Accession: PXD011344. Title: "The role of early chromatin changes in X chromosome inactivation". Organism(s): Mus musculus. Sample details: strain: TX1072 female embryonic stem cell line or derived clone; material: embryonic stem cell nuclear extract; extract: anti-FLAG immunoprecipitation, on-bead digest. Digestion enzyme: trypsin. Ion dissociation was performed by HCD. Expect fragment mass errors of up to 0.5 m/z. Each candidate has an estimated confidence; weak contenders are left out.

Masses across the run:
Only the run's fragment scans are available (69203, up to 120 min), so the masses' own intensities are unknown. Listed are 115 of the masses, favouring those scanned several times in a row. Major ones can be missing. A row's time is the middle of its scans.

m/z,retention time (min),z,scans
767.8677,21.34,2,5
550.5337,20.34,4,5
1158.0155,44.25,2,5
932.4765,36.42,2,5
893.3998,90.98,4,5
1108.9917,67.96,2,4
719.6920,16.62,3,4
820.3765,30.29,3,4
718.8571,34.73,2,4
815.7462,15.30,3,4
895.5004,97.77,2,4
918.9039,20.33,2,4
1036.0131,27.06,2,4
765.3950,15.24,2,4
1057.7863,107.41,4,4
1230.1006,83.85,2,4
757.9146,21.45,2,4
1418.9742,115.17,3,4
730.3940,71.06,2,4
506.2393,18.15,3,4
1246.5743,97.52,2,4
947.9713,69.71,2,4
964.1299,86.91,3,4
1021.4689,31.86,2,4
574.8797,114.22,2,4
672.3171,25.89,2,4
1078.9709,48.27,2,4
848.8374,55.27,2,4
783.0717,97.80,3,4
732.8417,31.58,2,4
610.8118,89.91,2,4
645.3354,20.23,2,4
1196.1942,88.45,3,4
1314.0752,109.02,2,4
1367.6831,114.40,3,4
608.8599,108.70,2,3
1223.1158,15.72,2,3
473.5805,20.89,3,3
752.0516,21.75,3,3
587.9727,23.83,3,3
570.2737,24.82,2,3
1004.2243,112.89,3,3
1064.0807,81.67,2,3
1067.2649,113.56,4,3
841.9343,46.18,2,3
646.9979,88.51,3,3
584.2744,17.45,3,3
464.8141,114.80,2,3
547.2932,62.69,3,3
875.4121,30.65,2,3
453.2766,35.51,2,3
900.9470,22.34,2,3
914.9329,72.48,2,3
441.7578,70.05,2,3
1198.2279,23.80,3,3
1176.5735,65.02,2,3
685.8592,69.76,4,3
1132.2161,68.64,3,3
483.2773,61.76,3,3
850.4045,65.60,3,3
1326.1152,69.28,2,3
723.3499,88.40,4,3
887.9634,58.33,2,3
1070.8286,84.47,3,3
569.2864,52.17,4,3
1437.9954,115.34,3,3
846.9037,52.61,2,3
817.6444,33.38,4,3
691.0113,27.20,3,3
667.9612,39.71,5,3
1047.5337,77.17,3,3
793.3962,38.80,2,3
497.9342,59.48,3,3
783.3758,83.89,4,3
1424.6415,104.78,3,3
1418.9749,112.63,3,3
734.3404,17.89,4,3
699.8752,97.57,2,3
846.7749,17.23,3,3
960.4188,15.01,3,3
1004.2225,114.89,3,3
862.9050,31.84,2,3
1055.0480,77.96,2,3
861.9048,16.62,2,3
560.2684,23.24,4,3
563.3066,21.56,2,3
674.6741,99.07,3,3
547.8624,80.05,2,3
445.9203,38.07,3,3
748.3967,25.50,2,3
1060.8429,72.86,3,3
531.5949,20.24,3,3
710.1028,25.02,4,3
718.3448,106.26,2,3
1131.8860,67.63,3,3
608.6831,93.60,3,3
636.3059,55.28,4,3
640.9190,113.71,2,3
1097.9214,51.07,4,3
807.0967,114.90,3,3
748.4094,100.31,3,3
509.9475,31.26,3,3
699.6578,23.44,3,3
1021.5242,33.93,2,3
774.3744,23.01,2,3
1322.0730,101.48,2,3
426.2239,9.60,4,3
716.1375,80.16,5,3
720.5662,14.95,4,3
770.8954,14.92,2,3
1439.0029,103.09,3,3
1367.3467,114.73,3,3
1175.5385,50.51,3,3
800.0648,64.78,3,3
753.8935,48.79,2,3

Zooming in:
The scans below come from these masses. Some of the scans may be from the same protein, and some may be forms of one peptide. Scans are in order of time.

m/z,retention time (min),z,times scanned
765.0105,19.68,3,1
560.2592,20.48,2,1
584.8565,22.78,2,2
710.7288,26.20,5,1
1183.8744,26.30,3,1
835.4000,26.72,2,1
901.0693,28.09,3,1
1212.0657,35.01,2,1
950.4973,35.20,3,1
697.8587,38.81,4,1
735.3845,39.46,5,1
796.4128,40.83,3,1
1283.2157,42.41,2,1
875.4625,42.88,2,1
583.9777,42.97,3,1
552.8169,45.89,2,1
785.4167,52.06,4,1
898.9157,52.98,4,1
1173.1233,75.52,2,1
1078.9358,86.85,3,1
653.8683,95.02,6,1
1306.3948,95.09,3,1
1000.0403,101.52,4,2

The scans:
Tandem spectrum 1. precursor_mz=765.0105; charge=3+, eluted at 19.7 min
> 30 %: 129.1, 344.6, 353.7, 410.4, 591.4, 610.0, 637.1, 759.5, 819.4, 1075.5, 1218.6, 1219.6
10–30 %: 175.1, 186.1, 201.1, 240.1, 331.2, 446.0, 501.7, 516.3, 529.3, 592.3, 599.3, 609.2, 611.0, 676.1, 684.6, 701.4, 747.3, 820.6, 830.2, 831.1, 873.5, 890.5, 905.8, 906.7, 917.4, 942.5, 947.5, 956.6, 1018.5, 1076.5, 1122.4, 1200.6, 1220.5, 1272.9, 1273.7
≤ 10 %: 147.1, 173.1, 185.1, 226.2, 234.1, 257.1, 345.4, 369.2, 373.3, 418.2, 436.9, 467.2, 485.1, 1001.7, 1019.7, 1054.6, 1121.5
Peptide matches:
1) HEAPSSPLAGQPCGDDQNASPSK (0.99)
From: a variant or close relative of Nuclear receptor corepressor 1 (Ncor1, Q60974)
Matched peaks: 129.1 y1-H2O | 147.1 y1 | 234.1 y2 | 331.2 y3 | 353.7 b7(2+) | 410.4 b8(2+) | 418.2 y4 | 436.9 b9-H2O(2+) | 446.0 b9(2+) | 529.3 b11-H2O(2+) | 610.0 y12(2+) | 819.4 b8 | 820.6 b8 M+1 | 890.5 b9 | 947.5 b10 | 1018.5 y10 | 1019.7 y10 M+1 | 1075.5 b11 | 1076.5 b11 M+1 | 1121.5 y11 | 1218.6 y12 | 1219.6 y12 M+1

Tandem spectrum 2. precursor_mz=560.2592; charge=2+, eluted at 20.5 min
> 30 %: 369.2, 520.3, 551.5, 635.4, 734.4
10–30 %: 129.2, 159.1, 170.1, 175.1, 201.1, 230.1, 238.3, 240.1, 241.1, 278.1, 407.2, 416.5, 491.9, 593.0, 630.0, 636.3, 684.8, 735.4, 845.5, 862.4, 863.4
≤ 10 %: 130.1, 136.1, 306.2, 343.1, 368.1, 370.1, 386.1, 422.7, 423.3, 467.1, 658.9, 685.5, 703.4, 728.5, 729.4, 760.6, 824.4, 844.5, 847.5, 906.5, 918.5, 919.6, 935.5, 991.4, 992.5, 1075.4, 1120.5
Peptide matches:
1) QEQVDLECR (0.99)
From: Nuclear receptor corepressor 1 (Ncor1, Q60974)
Matched peaks: 175.1 y1 | 230.1 a2 | 240.1 b2-H2O | 241.1 b2-NH3 | 278.1 y2 | 368.1 b3-H2O or y6(2+) | 369.2 b3-NH3 | 370.1 b3-NH3 M+1 | 386.1 b3 | 407.2 y3 | 520.3 y4 | 551.5 parent-H2O(2+) | 635.4 y5 | 636.3 y5 M+1 | 685.5 a6 | 734.4 y6 | 735.4 y6 M+1 | 824.4 b7-H2O | 844.5 y7-H2O | 845.5 y7-NH3 | 862.4 y7 | 863.4 y7 M+1 | 991.4 y8 | 992.5 y8 M+1

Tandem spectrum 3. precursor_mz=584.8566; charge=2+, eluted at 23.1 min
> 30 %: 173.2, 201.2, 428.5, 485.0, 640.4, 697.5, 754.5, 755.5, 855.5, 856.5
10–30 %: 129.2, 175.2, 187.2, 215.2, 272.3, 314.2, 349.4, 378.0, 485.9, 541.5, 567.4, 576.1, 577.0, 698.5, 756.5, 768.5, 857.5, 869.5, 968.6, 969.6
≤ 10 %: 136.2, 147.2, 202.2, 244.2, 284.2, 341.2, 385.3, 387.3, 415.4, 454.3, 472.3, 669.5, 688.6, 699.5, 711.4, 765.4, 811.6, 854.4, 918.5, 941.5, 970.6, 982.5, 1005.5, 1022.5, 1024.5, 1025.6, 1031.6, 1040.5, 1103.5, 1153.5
Peptide matches:
1) SLITGPSKLPR (0.99)
From: Nuclear receptor corepressor 1 (Ncor1, Q60974)
Matched peaks: 173.2 a2 | 175.2 y1 | 201.2 b2 | 272.3 y2 | 314.2 b3 | 349.4 y6(2+) | 378.0 y7(2+) | 385.3 y3 | 387.3 a4 | 415.4 b4 | 428.5 y8(2+) | 454.3 b5-H2O | 472.3 b5 | 485.0 y9(2+) | 541.5 y10(2+) or a6 | 576.1 parent-H2O(2+) | 697.5 y6 | 698.5 y6 M+1 | 754.5 y7 | 755.5 y7 M+1 | 855.5 y8 | 856.5 y8 M+1 | 968.6 y9 | 969.6 y9 M+1

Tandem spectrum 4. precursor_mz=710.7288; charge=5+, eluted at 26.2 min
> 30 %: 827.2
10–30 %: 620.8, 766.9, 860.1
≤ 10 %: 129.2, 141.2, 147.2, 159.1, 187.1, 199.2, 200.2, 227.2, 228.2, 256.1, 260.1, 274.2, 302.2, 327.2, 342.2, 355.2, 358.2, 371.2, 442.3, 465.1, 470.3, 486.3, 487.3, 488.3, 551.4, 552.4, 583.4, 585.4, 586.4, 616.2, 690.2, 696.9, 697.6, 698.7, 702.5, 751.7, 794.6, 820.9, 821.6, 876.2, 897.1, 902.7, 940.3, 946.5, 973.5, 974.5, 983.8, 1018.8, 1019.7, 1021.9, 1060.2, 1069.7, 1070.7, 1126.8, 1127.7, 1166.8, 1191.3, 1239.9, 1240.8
Peptide matches:
1) ADSVDPEMQVPENTASKGEGDAKERDLESTSEK (0.99)
From: Nuclear receptor corepressor 1 (Ncor1, Q60974)
Matched peaks: 129.2 y1-H2O | 147.2 y1 | 159.1 a2 | 187.1 b2 | 256.1 b3-H2O | 274.2 b3 | 355.2 b4-H2O | 488.3 b5 | 585.4 b6 | 586.4 b6 M+1 | 696.9 y12(2+) | 860.1 y24(3+) | 876.2 y16(2+) | 973.5 b9 | 974.5 b9 M+1 | 1126.8 y21(2+) | 1239.9 y23(2+)

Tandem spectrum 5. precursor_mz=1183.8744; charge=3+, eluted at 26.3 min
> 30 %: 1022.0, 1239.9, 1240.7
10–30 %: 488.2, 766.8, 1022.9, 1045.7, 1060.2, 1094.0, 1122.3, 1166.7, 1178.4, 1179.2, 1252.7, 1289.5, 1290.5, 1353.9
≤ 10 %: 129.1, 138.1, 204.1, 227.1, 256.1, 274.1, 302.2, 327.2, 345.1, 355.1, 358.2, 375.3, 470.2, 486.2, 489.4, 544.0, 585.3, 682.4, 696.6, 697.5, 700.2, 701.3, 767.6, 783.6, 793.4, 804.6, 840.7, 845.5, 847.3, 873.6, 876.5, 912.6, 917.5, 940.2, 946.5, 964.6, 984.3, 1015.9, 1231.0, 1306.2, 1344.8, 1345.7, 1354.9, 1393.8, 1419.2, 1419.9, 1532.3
Same neutral mass as scan 4, at another charge and at about the same time. The peaks in common include that scan's b3, b5, b6 and y23(2+).
Peptide matches:
1) ADSVDPEMQVPENTASKGEGDAKERDLESTSEK (0.90)
From: Nuclear receptor corepressor 1 (Ncor1, Q60974)
Matched peaks: 129.1 y1-H2O | 256.1 b3-H2O | 274.1 b3 | 355.1 b4-H2O | 470.2 b5-H2O | 488.2 b5 | 585.3 b6 | 793.4 y7 | 845.5 b8 | 1015.9 y28-H2O(3+) or y28-NH3(3+) | 1022.0 b20(2+) | 1122.3 y31(3+) | 1231.0 y23-H2O(2+) or y23-NH3(2+) | 1239.9 y23(2+) | 1289.5 y24(2+) | 1419.2 y26(2+)

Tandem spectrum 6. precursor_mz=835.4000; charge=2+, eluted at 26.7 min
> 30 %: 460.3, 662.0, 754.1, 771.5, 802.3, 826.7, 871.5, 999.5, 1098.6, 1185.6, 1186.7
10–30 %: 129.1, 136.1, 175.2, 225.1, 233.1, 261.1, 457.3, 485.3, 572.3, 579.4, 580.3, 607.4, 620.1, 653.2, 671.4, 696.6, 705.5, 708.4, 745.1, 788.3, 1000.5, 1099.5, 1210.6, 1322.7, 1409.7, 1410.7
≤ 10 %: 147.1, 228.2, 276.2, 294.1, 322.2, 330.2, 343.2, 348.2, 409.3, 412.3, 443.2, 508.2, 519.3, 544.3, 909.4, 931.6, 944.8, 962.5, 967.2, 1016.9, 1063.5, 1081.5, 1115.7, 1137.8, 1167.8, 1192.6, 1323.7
Peptide matches:
1) YPSHSVQYTFPSTR (0.99)
From: a variant or close relative of Nuclear receptor corepressor 1 (Ncor1, Q60974)
Matched peaks: 175.2 y1 | 233.1 a2 | 261.1 b2 | 276.2 y2 | 330.2 b3-H2O | 348.2 b3 | 443.2 y4-NH3 | 457.3 a4 | 460.3 y4 | 485.3 b4 | 544.3 a5 | 572.3 b5 | 607.4 y5 | 662.0 y11(2+) | 671.4 b6 | 696.6 y12-H2O(2+) | 705.5 y12(2+) | 708.4 y6 | 745.1 y13-H2O(2+) | 754.1 y13(2+) | 771.5 a7 | 826.7 parent-H2O(2+) | 871.5 y7 | 962.5 b8 | 999.5 y8 | 1000.5 y8 M+1 | 1063.5 b9 | 1081.5 y9-NH3 | 1098.6 y9 | 1099.5 y9 M+1 | 1185.6 y10 | 1186.7 y10 M+1 | 1192.6 b10-H2O | 1210.6 b10 | 1322.7 y11 | 1323.7 y11 M+1 | 1409.7 y12 | 1410.7 y12 M+1

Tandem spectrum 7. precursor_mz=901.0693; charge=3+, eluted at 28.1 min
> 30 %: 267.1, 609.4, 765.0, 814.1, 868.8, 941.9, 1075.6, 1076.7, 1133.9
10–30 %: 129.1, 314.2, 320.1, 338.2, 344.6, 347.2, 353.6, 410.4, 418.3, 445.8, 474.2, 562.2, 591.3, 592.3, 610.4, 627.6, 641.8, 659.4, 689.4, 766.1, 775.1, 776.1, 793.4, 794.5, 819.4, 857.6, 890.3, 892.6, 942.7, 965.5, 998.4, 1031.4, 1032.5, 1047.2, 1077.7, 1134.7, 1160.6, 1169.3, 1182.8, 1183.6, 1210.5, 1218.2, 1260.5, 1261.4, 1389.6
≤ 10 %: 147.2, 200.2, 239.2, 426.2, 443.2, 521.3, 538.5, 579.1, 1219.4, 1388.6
Relative to scan 1, the neutral mass is about 408.18 Da heavier. Recurring here: scan 1's b8, b8(2+), b9, b9(2+), b11 and y1. Shifted by that mass, divided by the ion's charge: scan 1's y12(2+) to 814.1 (y15(2+) here).
Peptide matches:
1) HEAPSSPLAGQPCGDDQNAS[Phospho]PSKLSK (0.90)
From: a variant or close relative of Nuclear receptor corepressor 1 (Ncor1, Q60974)
Matched peaks: 129.1 y1-H2O | 147.2 y1 | 239.2 a2 | 267.1 b2 | 320.1 b3-H2O | 338.2 b3 | 347.2 y3 | 410.4 b8(2+) | 445.8 b9(2+) | 474.2 b10(2+) | 521.3 y10-H3PO4(2+) | 538.5 b11(2+) | 579.1 y11-H3PO4(2+) | 591.3 b6-H2O | 609.4 b6 | 610.4 b6 M+1 | 659.4 y6 | 765.0 y15-H3PO4(2+) or y14(2+) | 814.1 y15(2+) | 819.4 b8 | 857.6 y17-H3PO4(2+) | 868.8 parent-H3PO4(3+) | 890.3 b9 | 941.9 y18(2+) | 998.4 y19(2+) or y20-H3PO4(2+) | 1047.2 y20(2+) | 1075.6 b11 | 1076.7 b11 M+1 | 1133.9 y22(2+) or y23-H3PO4(2+) | 1182.8 y23(2+) | 1218.2 y24(2+)

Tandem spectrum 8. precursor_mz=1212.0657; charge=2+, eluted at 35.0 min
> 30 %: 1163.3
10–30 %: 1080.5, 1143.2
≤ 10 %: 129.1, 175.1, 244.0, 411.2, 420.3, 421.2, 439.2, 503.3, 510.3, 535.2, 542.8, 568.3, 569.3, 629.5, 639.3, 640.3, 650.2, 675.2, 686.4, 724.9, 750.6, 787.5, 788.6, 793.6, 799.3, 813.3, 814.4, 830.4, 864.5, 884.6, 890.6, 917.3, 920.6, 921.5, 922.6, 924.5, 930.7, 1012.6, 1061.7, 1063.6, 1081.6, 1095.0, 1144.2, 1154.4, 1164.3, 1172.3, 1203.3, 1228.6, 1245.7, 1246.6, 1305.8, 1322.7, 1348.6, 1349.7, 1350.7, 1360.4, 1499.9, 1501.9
Peptide matches:
1) STLHEAPKAQLS[Phospho]PGLYDDSSAR (0.95)
From: Nuclear receptor corepressor 1 (Ncor1, Q60974)
Matched peaks: 175.1 y1 | 420.3 y4 | 439.2 b4 | 535.2 y5 | 568.3 b5 | 569.3 b5 M+1 | 639.3 b6 | 640.3 b6 M+1 | 813.3 y7 | 814.4 y7 M+1 | 864.5 b8 | 1012.6 y19-H3PO4(2+) | 1061.7 y19(2+) | 1063.6 b10 | 1080.5 y10 | 1081.6 y10 M+1 | 1163.3 parent-H3PO4(2+) | 1203.3 parent-H2O(2+) | 1245.7 b12-H3PO4 | 1246.6 b12-H3PO4 M+1

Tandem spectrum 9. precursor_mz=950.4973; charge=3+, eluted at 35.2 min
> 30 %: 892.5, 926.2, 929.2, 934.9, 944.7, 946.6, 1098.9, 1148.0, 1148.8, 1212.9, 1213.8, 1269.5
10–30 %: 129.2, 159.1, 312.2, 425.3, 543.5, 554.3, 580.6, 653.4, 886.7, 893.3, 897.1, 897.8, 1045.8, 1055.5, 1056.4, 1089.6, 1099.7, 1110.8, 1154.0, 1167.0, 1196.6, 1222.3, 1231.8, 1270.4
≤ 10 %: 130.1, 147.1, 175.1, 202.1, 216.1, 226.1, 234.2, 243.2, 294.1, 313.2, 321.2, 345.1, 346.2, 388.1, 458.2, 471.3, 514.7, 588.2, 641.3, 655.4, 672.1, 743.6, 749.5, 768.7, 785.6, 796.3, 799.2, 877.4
Peptide matches:
1) SSHIEVSQASQLLQQQQQ[Deamidated]QQQLRR (0.15)
2) SSHIEVSQASQLLQQQQQQ[Deamidated]QQLRR (0.15)
3) SSHIEVSQASQLLQQQQQQQ[Deamidated]QLRR (0.15)
4) SSHIEVSQASQLLQQQQQQQQ[Deamidated]LRR (0.15)
From: a variant or close relative of Nuclear receptor corepressor 1 (Ncor1, Q60974), if the peptide is right
Matched peaks, taking the likeliest candidate: 147.1 a2 | 175.1 y1 or b2 | 294.1 b3-H2O | 312.2 b3 | 425.3 b4 | 543.5 y8(2+) | 554.3 b5 | 653.4 b6 | 892.5 y22(3+) or b23(3+) | 944.7 parent-H2O(3+) | 1055.5 y17(2+) | 1098.9 y18(2+) | 1148.8 y19(2+) | 1196.6 y9-NH3 | 1212.9 y20(2+) | 1269.5 y21(2+)

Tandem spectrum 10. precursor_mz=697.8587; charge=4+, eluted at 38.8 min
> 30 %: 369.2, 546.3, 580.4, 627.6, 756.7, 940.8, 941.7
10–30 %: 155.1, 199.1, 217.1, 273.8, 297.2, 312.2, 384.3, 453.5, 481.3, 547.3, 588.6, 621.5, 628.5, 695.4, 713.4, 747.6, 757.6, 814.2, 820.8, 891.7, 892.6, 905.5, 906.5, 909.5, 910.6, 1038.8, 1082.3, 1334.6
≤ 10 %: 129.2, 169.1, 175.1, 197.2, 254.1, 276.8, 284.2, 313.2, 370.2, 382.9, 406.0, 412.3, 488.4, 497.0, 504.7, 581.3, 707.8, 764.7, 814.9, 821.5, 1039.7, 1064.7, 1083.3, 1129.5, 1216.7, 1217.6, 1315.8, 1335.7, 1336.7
Peptide matches:
1) ESIPAKSPVPGVDPVVSHSPFDPHHR (0.99)
From: a variant or close relative of Nuclear receptor corepressor 1 (Ncor1, Q60974)
Matched peaks: 175.1 y1 | 199.1 b2-H2O | 217.1 b2 | 273.8 y4(2+) | 312.2 y2 | 406.0 b8(2+) | 453.5 y7(2+) | 497.0 y8(2+) | 504.7 y13(3+) | 546.3 y4 | 547.3 y4 M+1 | 627.6 y17(3+) | 695.4 b7-H2O | 707.8 y12(2+) | 713.4 b7 | 747.6 y13-H2O(2+) | 756.7 y13(2+) | 764.7 y21(3+) | 814.2 y14(2+) | 821.5 b17-H2O(2+) | 905.5 y7 | 906.5 y7 M+1 | 909.5 b9 | 910.6 b9 M+1 | 940.8 y17(2+) | 1038.8 y19(2+) | 1064.7 b21(2+) | 1082.3 y20(2+) | 1129.5 y9 | 1216.7 y10 | 1217.6 y10 M+1 | 1315.8 y11

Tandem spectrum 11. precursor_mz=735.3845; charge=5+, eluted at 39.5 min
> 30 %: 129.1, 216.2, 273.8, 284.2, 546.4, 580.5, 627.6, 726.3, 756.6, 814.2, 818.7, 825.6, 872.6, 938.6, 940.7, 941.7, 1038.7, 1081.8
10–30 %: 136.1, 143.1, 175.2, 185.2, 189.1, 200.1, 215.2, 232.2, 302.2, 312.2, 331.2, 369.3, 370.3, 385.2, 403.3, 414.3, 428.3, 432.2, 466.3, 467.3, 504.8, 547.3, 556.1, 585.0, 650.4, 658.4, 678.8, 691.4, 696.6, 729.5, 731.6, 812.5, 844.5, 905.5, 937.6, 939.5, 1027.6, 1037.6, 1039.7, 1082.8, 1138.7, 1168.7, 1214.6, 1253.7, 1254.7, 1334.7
Compared with scan 10, this peptide measures about 884.48 Da heavier. The peaks in common include scan 10's y1, y2, y4, y4(2+), y7, y17(2+), y17(3+) and y19(2+).
Peptide matches:
1) STLTPTQRESIPAKSPVPGVDPVVSHSPFDPHHR (0.99)
From: a variant or close relative of Nuclear receptor corepressor 1 (Ncor1, Q60974)
Matched peaks: 175.2 y1 | 189.1 b2 | 273.8 y4(2+) | 284.2 b3-H2O | 302.2 b3 | 312.2 y2 | 331.2 y5(2+) | 385.2 b4-H2O | 403.3 b4 | 432.2 y3-NH3 | 546.4 y4 | 547.3 y4 M+1 | 627.6 y17(3+) | 650.4 b19(3+) | 658.4 y11(2+) | 729.5 b7 | 905.5 y7 | 940.7 y17(2+) | 1038.7 y19(2+) | 1081.8 b21(2+) | 1214.6 b11

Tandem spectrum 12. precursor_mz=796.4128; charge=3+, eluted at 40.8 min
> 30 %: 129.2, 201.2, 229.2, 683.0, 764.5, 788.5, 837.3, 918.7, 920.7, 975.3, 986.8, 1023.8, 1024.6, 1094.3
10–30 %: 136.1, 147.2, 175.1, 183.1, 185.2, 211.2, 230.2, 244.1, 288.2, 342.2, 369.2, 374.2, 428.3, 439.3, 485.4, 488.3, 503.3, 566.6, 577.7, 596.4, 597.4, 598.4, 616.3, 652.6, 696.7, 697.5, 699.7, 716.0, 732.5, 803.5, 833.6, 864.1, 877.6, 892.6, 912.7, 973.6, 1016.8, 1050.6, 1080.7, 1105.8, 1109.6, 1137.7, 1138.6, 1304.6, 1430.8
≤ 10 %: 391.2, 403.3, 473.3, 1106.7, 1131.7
Peptide matches:
1) VELPLYNQPSDTKVYHENIK (0.99)
From: Nuclear receptor corepressor 1 (Ncor1, Q60974)
Matched peaks: 129.2 y1-H2O | 136.1 Imm-Y | 147.2 y1 | 201.2 a2 | 211.2 b2-H2O | 229.2 b2 | 342.2 b3 | 374.2 y3 | 439.3 b4 | 485.4 y4-H2O | 503.3 y4 | 566.6 y9(2+) | 683.0 y17(3+) | 716.0 y12(2+) | 803.5 y6 | 837.3 y14(2+) | 918.7 y15(2+) | 975.3 y16(2+) | 1023.8 y17(2+) | 1131.7 y9 | 1430.8 y12

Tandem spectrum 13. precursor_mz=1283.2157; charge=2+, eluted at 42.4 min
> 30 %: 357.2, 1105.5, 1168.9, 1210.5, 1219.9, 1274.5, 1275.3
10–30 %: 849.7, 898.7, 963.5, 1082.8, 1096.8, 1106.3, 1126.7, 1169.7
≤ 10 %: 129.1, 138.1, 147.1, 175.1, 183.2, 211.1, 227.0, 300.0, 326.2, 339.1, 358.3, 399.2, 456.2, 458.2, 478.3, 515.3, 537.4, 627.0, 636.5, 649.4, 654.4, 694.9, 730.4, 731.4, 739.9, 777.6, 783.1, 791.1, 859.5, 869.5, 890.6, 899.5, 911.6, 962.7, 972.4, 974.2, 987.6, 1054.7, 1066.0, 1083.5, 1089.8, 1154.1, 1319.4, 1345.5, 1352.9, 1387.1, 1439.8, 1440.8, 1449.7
Peptide matches:
1) KTPEVVQSTRPIIEGSISQGTPIK (0.99)
From: Nuclear receptor corepressor 1 (Ncor1, Q60974)
Matched peaks: 129.1 y1-H2O | 147.1 y1 | 357.2 y3 | 358.3 y3 M+1 | 456.2 b4 | 458.2 y4 | 515.3 y5 | 537.4 b5-H2O | 636.5 b6-H2O | 654.4 b6 | 730.4 y7 | 731.4 y7 M+1 | 869.5 b8 | 987.6 y10 | 1105.5 b21(2+) | 1126.7 b10 | 1154.1 b22(2+) | 1168.9 y22(2+) | 1210.5 b23(2+) or y23-H2O(2+) | 1274.5 parent-H2O(2+) | 1439.8 y14 | 1440.8 y14 M+1 | 1449.7 b13

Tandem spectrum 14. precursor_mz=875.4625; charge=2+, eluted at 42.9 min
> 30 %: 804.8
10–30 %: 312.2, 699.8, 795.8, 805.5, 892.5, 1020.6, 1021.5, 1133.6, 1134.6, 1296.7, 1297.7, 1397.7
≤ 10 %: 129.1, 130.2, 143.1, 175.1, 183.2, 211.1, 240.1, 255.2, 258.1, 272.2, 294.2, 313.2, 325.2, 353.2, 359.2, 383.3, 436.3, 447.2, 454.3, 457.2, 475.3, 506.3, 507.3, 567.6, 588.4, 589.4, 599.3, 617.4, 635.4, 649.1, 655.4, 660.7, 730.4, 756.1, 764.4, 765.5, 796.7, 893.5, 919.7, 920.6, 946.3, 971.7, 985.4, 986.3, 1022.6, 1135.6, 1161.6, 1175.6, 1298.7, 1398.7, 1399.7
Peptide matches:
1) AAPLTYIKQEEFSPR (0.99)
From: Nuclear receptor corepressor 1 (Ncor1, Q60974)
Matched peaks: 143.1 b2 | 175.1 y1 | 240.1 b3 | 255.2 y2-NH3 | 272.2 y2 | 325.2 a4 | 353.2 b4 | 359.2 y3 | 436.3 b5-H2O | 454.3 b5 | 506.3 y4 | 507.3 y4 M+1 | 599.3 b6-H2O | 635.4 y5 | 699.8 y11(2+) | 730.4 b7 | 756.1 y12(2+) | 764.4 y6 | 765.5 y6 M+1 | 804.8 y13(2+) | 892.5 y7 | 893.5 y7 M+1 | 1020.6 y8 | 1021.5 y8 M+1 | 1133.6 y9 | 1134.6 y9 M+1 | 1296.7 y10 | 1397.7 y11 | 1398.7 y11 M+1

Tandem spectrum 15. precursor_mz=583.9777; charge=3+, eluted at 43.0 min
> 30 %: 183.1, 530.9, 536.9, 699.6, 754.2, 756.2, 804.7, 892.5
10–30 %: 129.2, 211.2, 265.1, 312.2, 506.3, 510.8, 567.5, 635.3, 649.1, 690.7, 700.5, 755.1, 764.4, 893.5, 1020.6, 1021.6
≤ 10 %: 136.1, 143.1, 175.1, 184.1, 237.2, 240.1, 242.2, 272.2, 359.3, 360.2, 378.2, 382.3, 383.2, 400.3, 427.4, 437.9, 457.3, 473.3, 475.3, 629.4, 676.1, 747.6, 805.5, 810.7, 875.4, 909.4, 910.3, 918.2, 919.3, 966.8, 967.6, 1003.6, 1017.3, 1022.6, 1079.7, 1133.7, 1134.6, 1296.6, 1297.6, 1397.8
The same neutral mass as scan 14, at another charge and at about the same time. Shared peaks include scan 14's y7, y8, y9, y10, y11, y11(2+), y12(2+) and y13(2+).
Peptide matches:
1) AAPLTYIKQEEFSPR (0.99)
From: Nuclear receptor corepressor 1 (Ncor1, Q60974)
Matched peaks: 136.1 Imm-Y | 143.1 b2 | 175.1 y1 | 240.1 b3 | 272.2 y2 | 359.3 y3 | 437.9 y7-H2O(2+) | 506.3 y4 | 510.8 y8(2+) | 536.9 y13(3+) | 567.5 y9(2+) | 635.3 y5 | 649.1 y10(2+) | 699.6 y11(2+) | 756.2 y12(2+) | 764.4 y6 | 804.7 y13(2+) | 875.4 y7-NH3 | 892.5 y7 | 893.5 y7 M+1 | 1020.6 y8 | 1021.6 y8 M+1 | 1133.7 y9 | 1134.6 y9 M+1 | 1296.6 y10 | 1297.6 y10 M+1 | 1397.8 y11

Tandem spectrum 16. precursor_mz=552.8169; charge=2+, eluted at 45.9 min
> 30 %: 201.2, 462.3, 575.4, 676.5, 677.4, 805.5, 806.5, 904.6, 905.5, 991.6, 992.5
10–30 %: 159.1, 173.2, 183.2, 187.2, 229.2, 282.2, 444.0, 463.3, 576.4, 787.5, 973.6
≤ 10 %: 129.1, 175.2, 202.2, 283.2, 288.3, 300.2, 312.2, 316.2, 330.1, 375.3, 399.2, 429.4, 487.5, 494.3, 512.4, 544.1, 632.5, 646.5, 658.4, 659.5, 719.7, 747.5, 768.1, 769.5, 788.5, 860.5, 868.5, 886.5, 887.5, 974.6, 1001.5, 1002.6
Peptide matches:
1) ISVETISSLR (0.99)
From: Nuclear receptor corepressor 1 (Ncor1, Q60974)
Matched peaks: 173.2 a2 | 175.2 y1 | 183.2 b2-H2O | 201.2 b2 | 282.2 b3-H2O | 300.2 b3 | 375.3 y3 | 429.4 b4 | 444.0 y8-H2O(2+) | 462.3 y4 | 463.3 y4 M+1 | 512.4 b5-H2O | 575.4 y5 | 576.4 y5 M+1 | 658.4 y6-H2O | 676.5 y6 | 677.4 y6 M+1 | 787.5 y7-H2O | 805.5 y7 | 806.5 y7 M+1 | 886.5 y8-H2O | 904.6 y8 | 905.5 y8 M+1 | 973.6 y9-H2O | 991.6 y9 | 992.5 y9 M+1

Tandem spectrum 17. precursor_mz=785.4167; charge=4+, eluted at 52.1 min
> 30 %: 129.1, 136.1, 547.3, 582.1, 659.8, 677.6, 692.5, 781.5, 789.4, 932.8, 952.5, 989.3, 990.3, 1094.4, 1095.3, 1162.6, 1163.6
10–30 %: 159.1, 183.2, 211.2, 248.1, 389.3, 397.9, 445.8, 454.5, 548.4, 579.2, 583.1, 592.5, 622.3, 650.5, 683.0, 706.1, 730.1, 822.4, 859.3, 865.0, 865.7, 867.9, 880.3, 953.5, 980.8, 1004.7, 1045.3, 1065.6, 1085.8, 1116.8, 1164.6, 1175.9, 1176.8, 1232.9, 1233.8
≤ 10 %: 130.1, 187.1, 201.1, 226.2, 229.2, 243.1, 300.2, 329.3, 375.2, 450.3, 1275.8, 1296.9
Peptide matches:
1) KAEEAHKIFEGLGPKVELPLYNQPSDTK (0.99)
From: Nuclear receptor corepressor 1 (Ncor1, Q60974)
Matched peaks: 129.1 y1-H2O | 136.1 Imm-Y | 183.2 b2-NH3 | 248.1 y2 | 329.3 b3 | 397.9 b7(2+) | 450.3 y4 | 454.5 b8(2+) | 547.3 y5 | 548.4 y5 M+1 | 579.2 b16(3+) | 582.1 y10(2+) | 592.5 b10(2+) | 622.3 b17(3+) | 659.8 b18(3+) | 677.6 b12(2+) | 692.5 b19(3+) | 706.1 b13(2+) | 730.1 b20(3+) | 789.4 y7 | 822.4 b22(3+) | 865.0 y15(2+) or b23(3+) | 867.9 b16(2+) | 932.8 b17(2+) | 952.5 y8 | 953.5 y8 M+1 | 980.8 y26(3+) or b18-NH3(2+) | 989.3 b18(2+) | 1065.6 y9 | 1094.4 b20(2+) | 1116.8 y20(2+) | 1162.6 y10 | 1163.6 y10 M+1 | 1175.9 b21(2+) | 1232.9 b22(2+) | 1275.8 y11

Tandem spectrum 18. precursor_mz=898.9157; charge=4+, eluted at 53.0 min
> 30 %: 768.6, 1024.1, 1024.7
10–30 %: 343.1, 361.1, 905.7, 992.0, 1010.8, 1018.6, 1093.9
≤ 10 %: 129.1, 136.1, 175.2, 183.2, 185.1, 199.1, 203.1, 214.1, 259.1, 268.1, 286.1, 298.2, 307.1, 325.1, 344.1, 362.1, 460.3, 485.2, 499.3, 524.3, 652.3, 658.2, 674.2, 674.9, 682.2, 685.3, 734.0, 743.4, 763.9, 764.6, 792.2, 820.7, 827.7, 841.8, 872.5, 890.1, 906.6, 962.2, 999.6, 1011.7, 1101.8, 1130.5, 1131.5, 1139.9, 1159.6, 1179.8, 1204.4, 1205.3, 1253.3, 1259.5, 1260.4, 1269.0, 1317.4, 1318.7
Peptide matches:
1) [Acetyl]-SSSGYPPNQGAFSTEQSRYPSHSVQYTFPSTR (0.90)
From: a variant or close relative of Nuclear receptor corepressor 1 (Ncor1, Q60974)
Matched peaks: 136.1 Imm-Y | 199.1 b2-H2O | 259.1 y2-NH3 | 286.1 b3-H2O | 343.1 b4-H2O | 361.1 b4 | 362.1 b4 M+1 | 460.3 y4 | 524.3 b5 | 1024.1 y27(3+) | 1317.4 y23(2+)

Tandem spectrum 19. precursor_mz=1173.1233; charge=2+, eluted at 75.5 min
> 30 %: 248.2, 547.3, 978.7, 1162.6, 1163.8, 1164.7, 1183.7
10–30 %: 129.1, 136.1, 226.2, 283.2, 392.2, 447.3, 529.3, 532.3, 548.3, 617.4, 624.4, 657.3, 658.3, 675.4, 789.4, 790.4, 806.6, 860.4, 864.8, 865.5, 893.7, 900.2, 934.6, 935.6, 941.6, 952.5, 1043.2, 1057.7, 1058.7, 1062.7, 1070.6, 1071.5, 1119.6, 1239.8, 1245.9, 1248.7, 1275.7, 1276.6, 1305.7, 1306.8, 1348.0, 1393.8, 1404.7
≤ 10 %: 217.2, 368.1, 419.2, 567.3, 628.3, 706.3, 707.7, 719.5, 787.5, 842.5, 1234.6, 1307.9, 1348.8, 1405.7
Compared with scan 17, this peptide measures about 793.41 Da lighter. Shared peaks include scan 17's y2, y5, y7, y8, y10 and y11.
Peptide matches:
1) IFEGLGPKVELPLYNQPSDTK (0.99)
From: Nuclear receptor corepressor 1 (Ncor1, Q60974)
Matched peaks: 129.1 y1-H2O | 136.1 Imm-Y | 248.2 y2 | 419.2 a4 | 447.3 b4 | 529.3 y5-H2O | 532.3 a5 | 547.3 y5 | 548.3 y5 M+1 | 617.4 b6 | 657.3 y6-H2O | 658.3 y6-NH3 | 675.4 y6 | 789.4 y7 | 790.4 y7 M+1 | 842.5 b8 | 893.7 y16(2+) | 941.6 b9 | 952.5 y8 | 978.7 y18(2+) | 1043.2 y19(2+) | 1070.6 b10 | 1071.5 b10 M+1 | 1162.6 y10 | 1183.7 b11 | 1275.7 y11 | 1276.6 y11 M+1 | 1393.8 b13 | 1404.7 y12 | 1405.7 y12 M+1

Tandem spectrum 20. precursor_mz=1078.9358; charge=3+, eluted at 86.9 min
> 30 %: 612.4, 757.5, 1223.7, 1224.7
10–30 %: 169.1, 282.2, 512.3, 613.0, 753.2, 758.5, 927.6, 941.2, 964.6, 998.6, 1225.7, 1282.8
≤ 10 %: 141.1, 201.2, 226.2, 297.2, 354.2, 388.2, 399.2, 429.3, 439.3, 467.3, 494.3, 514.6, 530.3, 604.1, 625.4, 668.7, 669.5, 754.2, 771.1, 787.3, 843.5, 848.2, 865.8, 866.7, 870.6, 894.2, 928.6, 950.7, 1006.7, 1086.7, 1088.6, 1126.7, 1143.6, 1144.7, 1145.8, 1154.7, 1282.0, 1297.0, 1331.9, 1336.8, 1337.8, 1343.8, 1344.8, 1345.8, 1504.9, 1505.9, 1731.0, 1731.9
Peptide matches:
1) ISVETISSLRGSITQGTPALPQAGIPTEALVK (0.99)
From: Nuclear receptor corepressor 1 (Ncor1, Q60974)
Matched peaks: 201.2 b2 | 282.2 b3-H2O | 429.3 b4 | 512.3 b5-H2O | 530.3 b5 | 612.4 y12(2+) | 625.4 b6-H2O | 753.2 y15(2+) | 757.5 y7 | 758.5 y7 M+1 | 865.8 b17(2+) | 870.6 y8 | 927.6 y9 | 928.6 y9 M+1 | 941.2 b19-H2O(2+) | 998.6 y10 | 1006.7 b20(2+) | 1086.7 b10 | 1143.6 b11 | 1154.7 b23(2+) | 1223.7 y12 | 1224.7 y12 M+1 | 1297.0 y26(2+) | 1336.8 y13 | 1337.8 y13 M+1 | 1343.8 b13 | 1344.8 b13 M+1 | 1504.9 y15 | 1505.9 y15 M+1 | 1731.0 b17 | 1731.9 b17 M+1

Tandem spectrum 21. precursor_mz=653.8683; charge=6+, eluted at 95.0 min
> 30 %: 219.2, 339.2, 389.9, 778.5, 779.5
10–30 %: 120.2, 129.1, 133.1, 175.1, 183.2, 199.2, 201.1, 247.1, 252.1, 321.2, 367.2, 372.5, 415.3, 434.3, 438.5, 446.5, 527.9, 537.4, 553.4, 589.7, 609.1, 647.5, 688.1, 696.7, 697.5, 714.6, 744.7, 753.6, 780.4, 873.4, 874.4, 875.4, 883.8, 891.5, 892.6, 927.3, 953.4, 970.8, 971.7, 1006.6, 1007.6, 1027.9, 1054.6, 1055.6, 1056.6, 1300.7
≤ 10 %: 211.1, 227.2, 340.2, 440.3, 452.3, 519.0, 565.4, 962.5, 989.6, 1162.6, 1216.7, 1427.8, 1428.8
Peptide matches:
1) VFPMDAKPSLLTPPGSILISSPIKPNPLDLPQLQHR with an M+1 precursor (0.75)
2) VFPMDAKPSLLTPPGSILISSPIKPN[Deamidated]PLDLPQLQHR (0.10)
The 1 Da shift has two readings: isotope or deamidation.
From: a variant or close relative of Nuclear receptor corepressor 1 (Ncor1, Q60974)
Matched peaks, taking the likeliest candidate: 120.2 Imm-F | 175.1 y1 | 219.2 a2 | 247.1 b2 | 389.9 y6(2+) | 440.3 y3 | 446.5 y7(2+) | 553.4 y4 | 609.1 y10(2+) | 714.6 y12(2+) | 778.5 y6 | 779.5 y6 M+1 | 873.4 y24(3+) or y7-H2O | 883.8 y15(2+) | 891.5 y7 | 892.6 y7 M+1 | 1006.6 y8 | 1007.6 y8 M+1 | 1216.7 y10 | 1300.7 b12 | 1427.8 y12 | 1428.8 y12 M+1

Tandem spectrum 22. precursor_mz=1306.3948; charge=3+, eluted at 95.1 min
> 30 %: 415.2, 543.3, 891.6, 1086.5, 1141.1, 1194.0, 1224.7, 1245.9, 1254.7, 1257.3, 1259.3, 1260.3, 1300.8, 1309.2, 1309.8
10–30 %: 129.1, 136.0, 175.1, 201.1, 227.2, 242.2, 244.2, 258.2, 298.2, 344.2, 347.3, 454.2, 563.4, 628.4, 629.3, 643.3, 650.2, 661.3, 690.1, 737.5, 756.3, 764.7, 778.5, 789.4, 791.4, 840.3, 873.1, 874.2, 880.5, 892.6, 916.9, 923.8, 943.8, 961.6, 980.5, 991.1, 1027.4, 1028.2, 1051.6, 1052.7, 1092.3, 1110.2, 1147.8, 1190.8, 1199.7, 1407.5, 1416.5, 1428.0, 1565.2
Peptide matches:
1) VFPMDAKPSLLTPPGSILISSPIKPNPLDLPQLQHR (0.90)
From: a variant or close relative of Nuclear receptor corepressor 1 (Ncor1, Q60974)
Matched peaks: 175.1 y1 | 344.2 b3 | 643.3 b6-H2O | 661.3 b6 | 778.5 y6 | 789.4 b7 | 891.6 y7 | 892.6 y7 M+1 | 1027.4 y18(2+) | 1086.5 b10 | 1110.2 y31(3+) | 1199.7 b11 | 1224.7 y34(3+) | 1245.9 b24(2+) | 1309.2 y24(2+) | 1407.5 y26-H2O(2+) | 1416.5 y26(2+) | 1565.2 y29(2+)

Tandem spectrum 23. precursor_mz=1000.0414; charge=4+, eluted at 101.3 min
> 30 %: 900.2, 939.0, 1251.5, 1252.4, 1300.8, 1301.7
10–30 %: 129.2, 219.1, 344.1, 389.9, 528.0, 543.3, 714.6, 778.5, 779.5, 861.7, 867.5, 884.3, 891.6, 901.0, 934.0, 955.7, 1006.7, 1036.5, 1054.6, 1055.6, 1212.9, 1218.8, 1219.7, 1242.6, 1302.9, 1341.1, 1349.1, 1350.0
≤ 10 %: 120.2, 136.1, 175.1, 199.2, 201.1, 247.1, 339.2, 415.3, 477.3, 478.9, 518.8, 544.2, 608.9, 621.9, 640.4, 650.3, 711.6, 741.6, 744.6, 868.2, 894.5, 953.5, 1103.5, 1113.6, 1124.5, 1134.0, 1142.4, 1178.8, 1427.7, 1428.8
Against scan 22, the neutral mass is about 79.97 Da heavier. Shared peaks include that scan's b3, y1, y6 and y7. Shifted by that mass, divided by the ion's charge: that scan's y24(2+) to 1349.1, y34(3+) to 1251.5.
Peptide matches:
1) VFPMDAKPSLLTPPGSILISS[Phospho]PIKPNPLDLPQLQHR (0.50)
2) VFPMDAKPSLLTPPGS[Phospho]ILISSPIKPNPLDLPQLQHR (0.20)
3) VFPMDAKPSLLTPPGSILIS[Phospho]SPIKPNPLDLPQLQHR (0.15)
The fragments leave the site open.
From: a variant or close relative of Nuclear receptor corepressor 1 (Ncor1, Q60974)
Matched peaks, taking the likeliest candidate: 120.2 Imm-F | 175.1 y1 | 219.1 a2 | 247.1 b2 | 344.1 b3 | 389.9 y6(2+) | 608.9 y10(2+) | 714.6 y12(2+) | 778.5 y6 | 779.5 y6 M+1 | 891.6 y7 | 900.2 y24(3+) | 934.0 y25(3+) | 939.0 y26-H3PO4(3+) | 1006.7 y8 | 1036.5 b29(3+) | 1212.9 b23-H2O(2+) or y33-H2O(3+) | 1218.8 y33(3+) or y34-H3PO4(3+) | 1251.5 y34(3+) | 1300.8 b12 or y23(2+) | 1349.1 y24(2+) | 1427.7 y12 | 1428.8 y12 M+1

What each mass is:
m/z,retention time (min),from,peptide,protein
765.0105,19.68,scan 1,HEAPSSPLAGQPCGDDQNASPSK,a variant or close relative of Ncor1
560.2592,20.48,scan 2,QEQVDLECR,Ncor1
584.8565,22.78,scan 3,SLITGPSKLPR,Ncor1
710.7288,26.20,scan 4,ADSVDPEMQVPENTASKGEGDAKERDLESTSEK,Ncor1
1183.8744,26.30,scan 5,ADSVDPEMQVPENTASKGEGDAKERDLESTSEK,Ncor1
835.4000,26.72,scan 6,YPSHSVQYTFPSTR,a variant or close relative of Ncor1
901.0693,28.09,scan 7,HEAPSSPLAGQPCGDDQNAS[Phospho]PSKLSK,a variant or close relative of Ncor1
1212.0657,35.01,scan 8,STLHEAPKAQLS[Phospho]PGLYDDSSAR,Ncor1
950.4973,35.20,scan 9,SSHIEVSQASQLLQQQQQ[Deamidated]QQQLRR (only a guess),"a variant or close relative of Ncor1, if the peptide is right"
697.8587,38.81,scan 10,ESIPAKSPVPGVDPVVSHSPFDPHHR,a variant or close relative of Ncor1
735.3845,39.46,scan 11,STLTPTQRESIPAKSPVPGVDPVVSHSPFDPHHR,a variant or close relative of Ncor1
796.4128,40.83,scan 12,VELPLYNQPSDTKVYHENIK,Ncor1
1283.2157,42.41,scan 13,KTPEVVQSTRPIIEGSISQGTPIK,Ncor1
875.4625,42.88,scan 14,AAPLTYIKQEEFSPR,Ncor1
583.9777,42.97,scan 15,AAPLTYIKQEEFSPR,Ncor1
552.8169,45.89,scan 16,ISVETISSLR,Ncor1
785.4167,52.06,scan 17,KAEEAHKIFEGLGPKVELPLYNQPSDTK,Ncor1
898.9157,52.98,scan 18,[Acetyl]-SSSGYPPNQGAFSTEQSRYPSHSVQYTFPSTR,a variant or close relative of Ncor1
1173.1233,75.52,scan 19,IFEGLGPKVELPLYNQPSDTK,Ncor1
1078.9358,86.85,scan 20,ISVETISSLRGSITQGTPALPQAGIPTEALVK,Ncor1
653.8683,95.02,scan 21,VFPMDAKPSLLTPPGSILISSPIKPNPLDLPQLQHR with an M+1 precursor (uncertain),a variant or close relative of Ncor1
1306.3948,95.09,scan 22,VFPMDAKPSLLTPPGSILISSPIKPNPLDLPQLQHR,a variant or close relative of Ncor1
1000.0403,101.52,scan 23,VFPMDAKPSLLTPPGSILISS[Phospho]PIKPNPLDLPQLQHR (site uncertain),a variant or close relative of Ncor1

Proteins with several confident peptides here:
- Scans 1, 2, 3, 4, 5, 6, 7, 8, 10, 11, 12, 13, 14, 15, 16, 17, 18, 19, 20, 21, 22 and 23: 18 peptides of Nuclear receptor corepressor 1 (Ncor1, Q60974) or of its close relatives. Scan 9 may belong here too.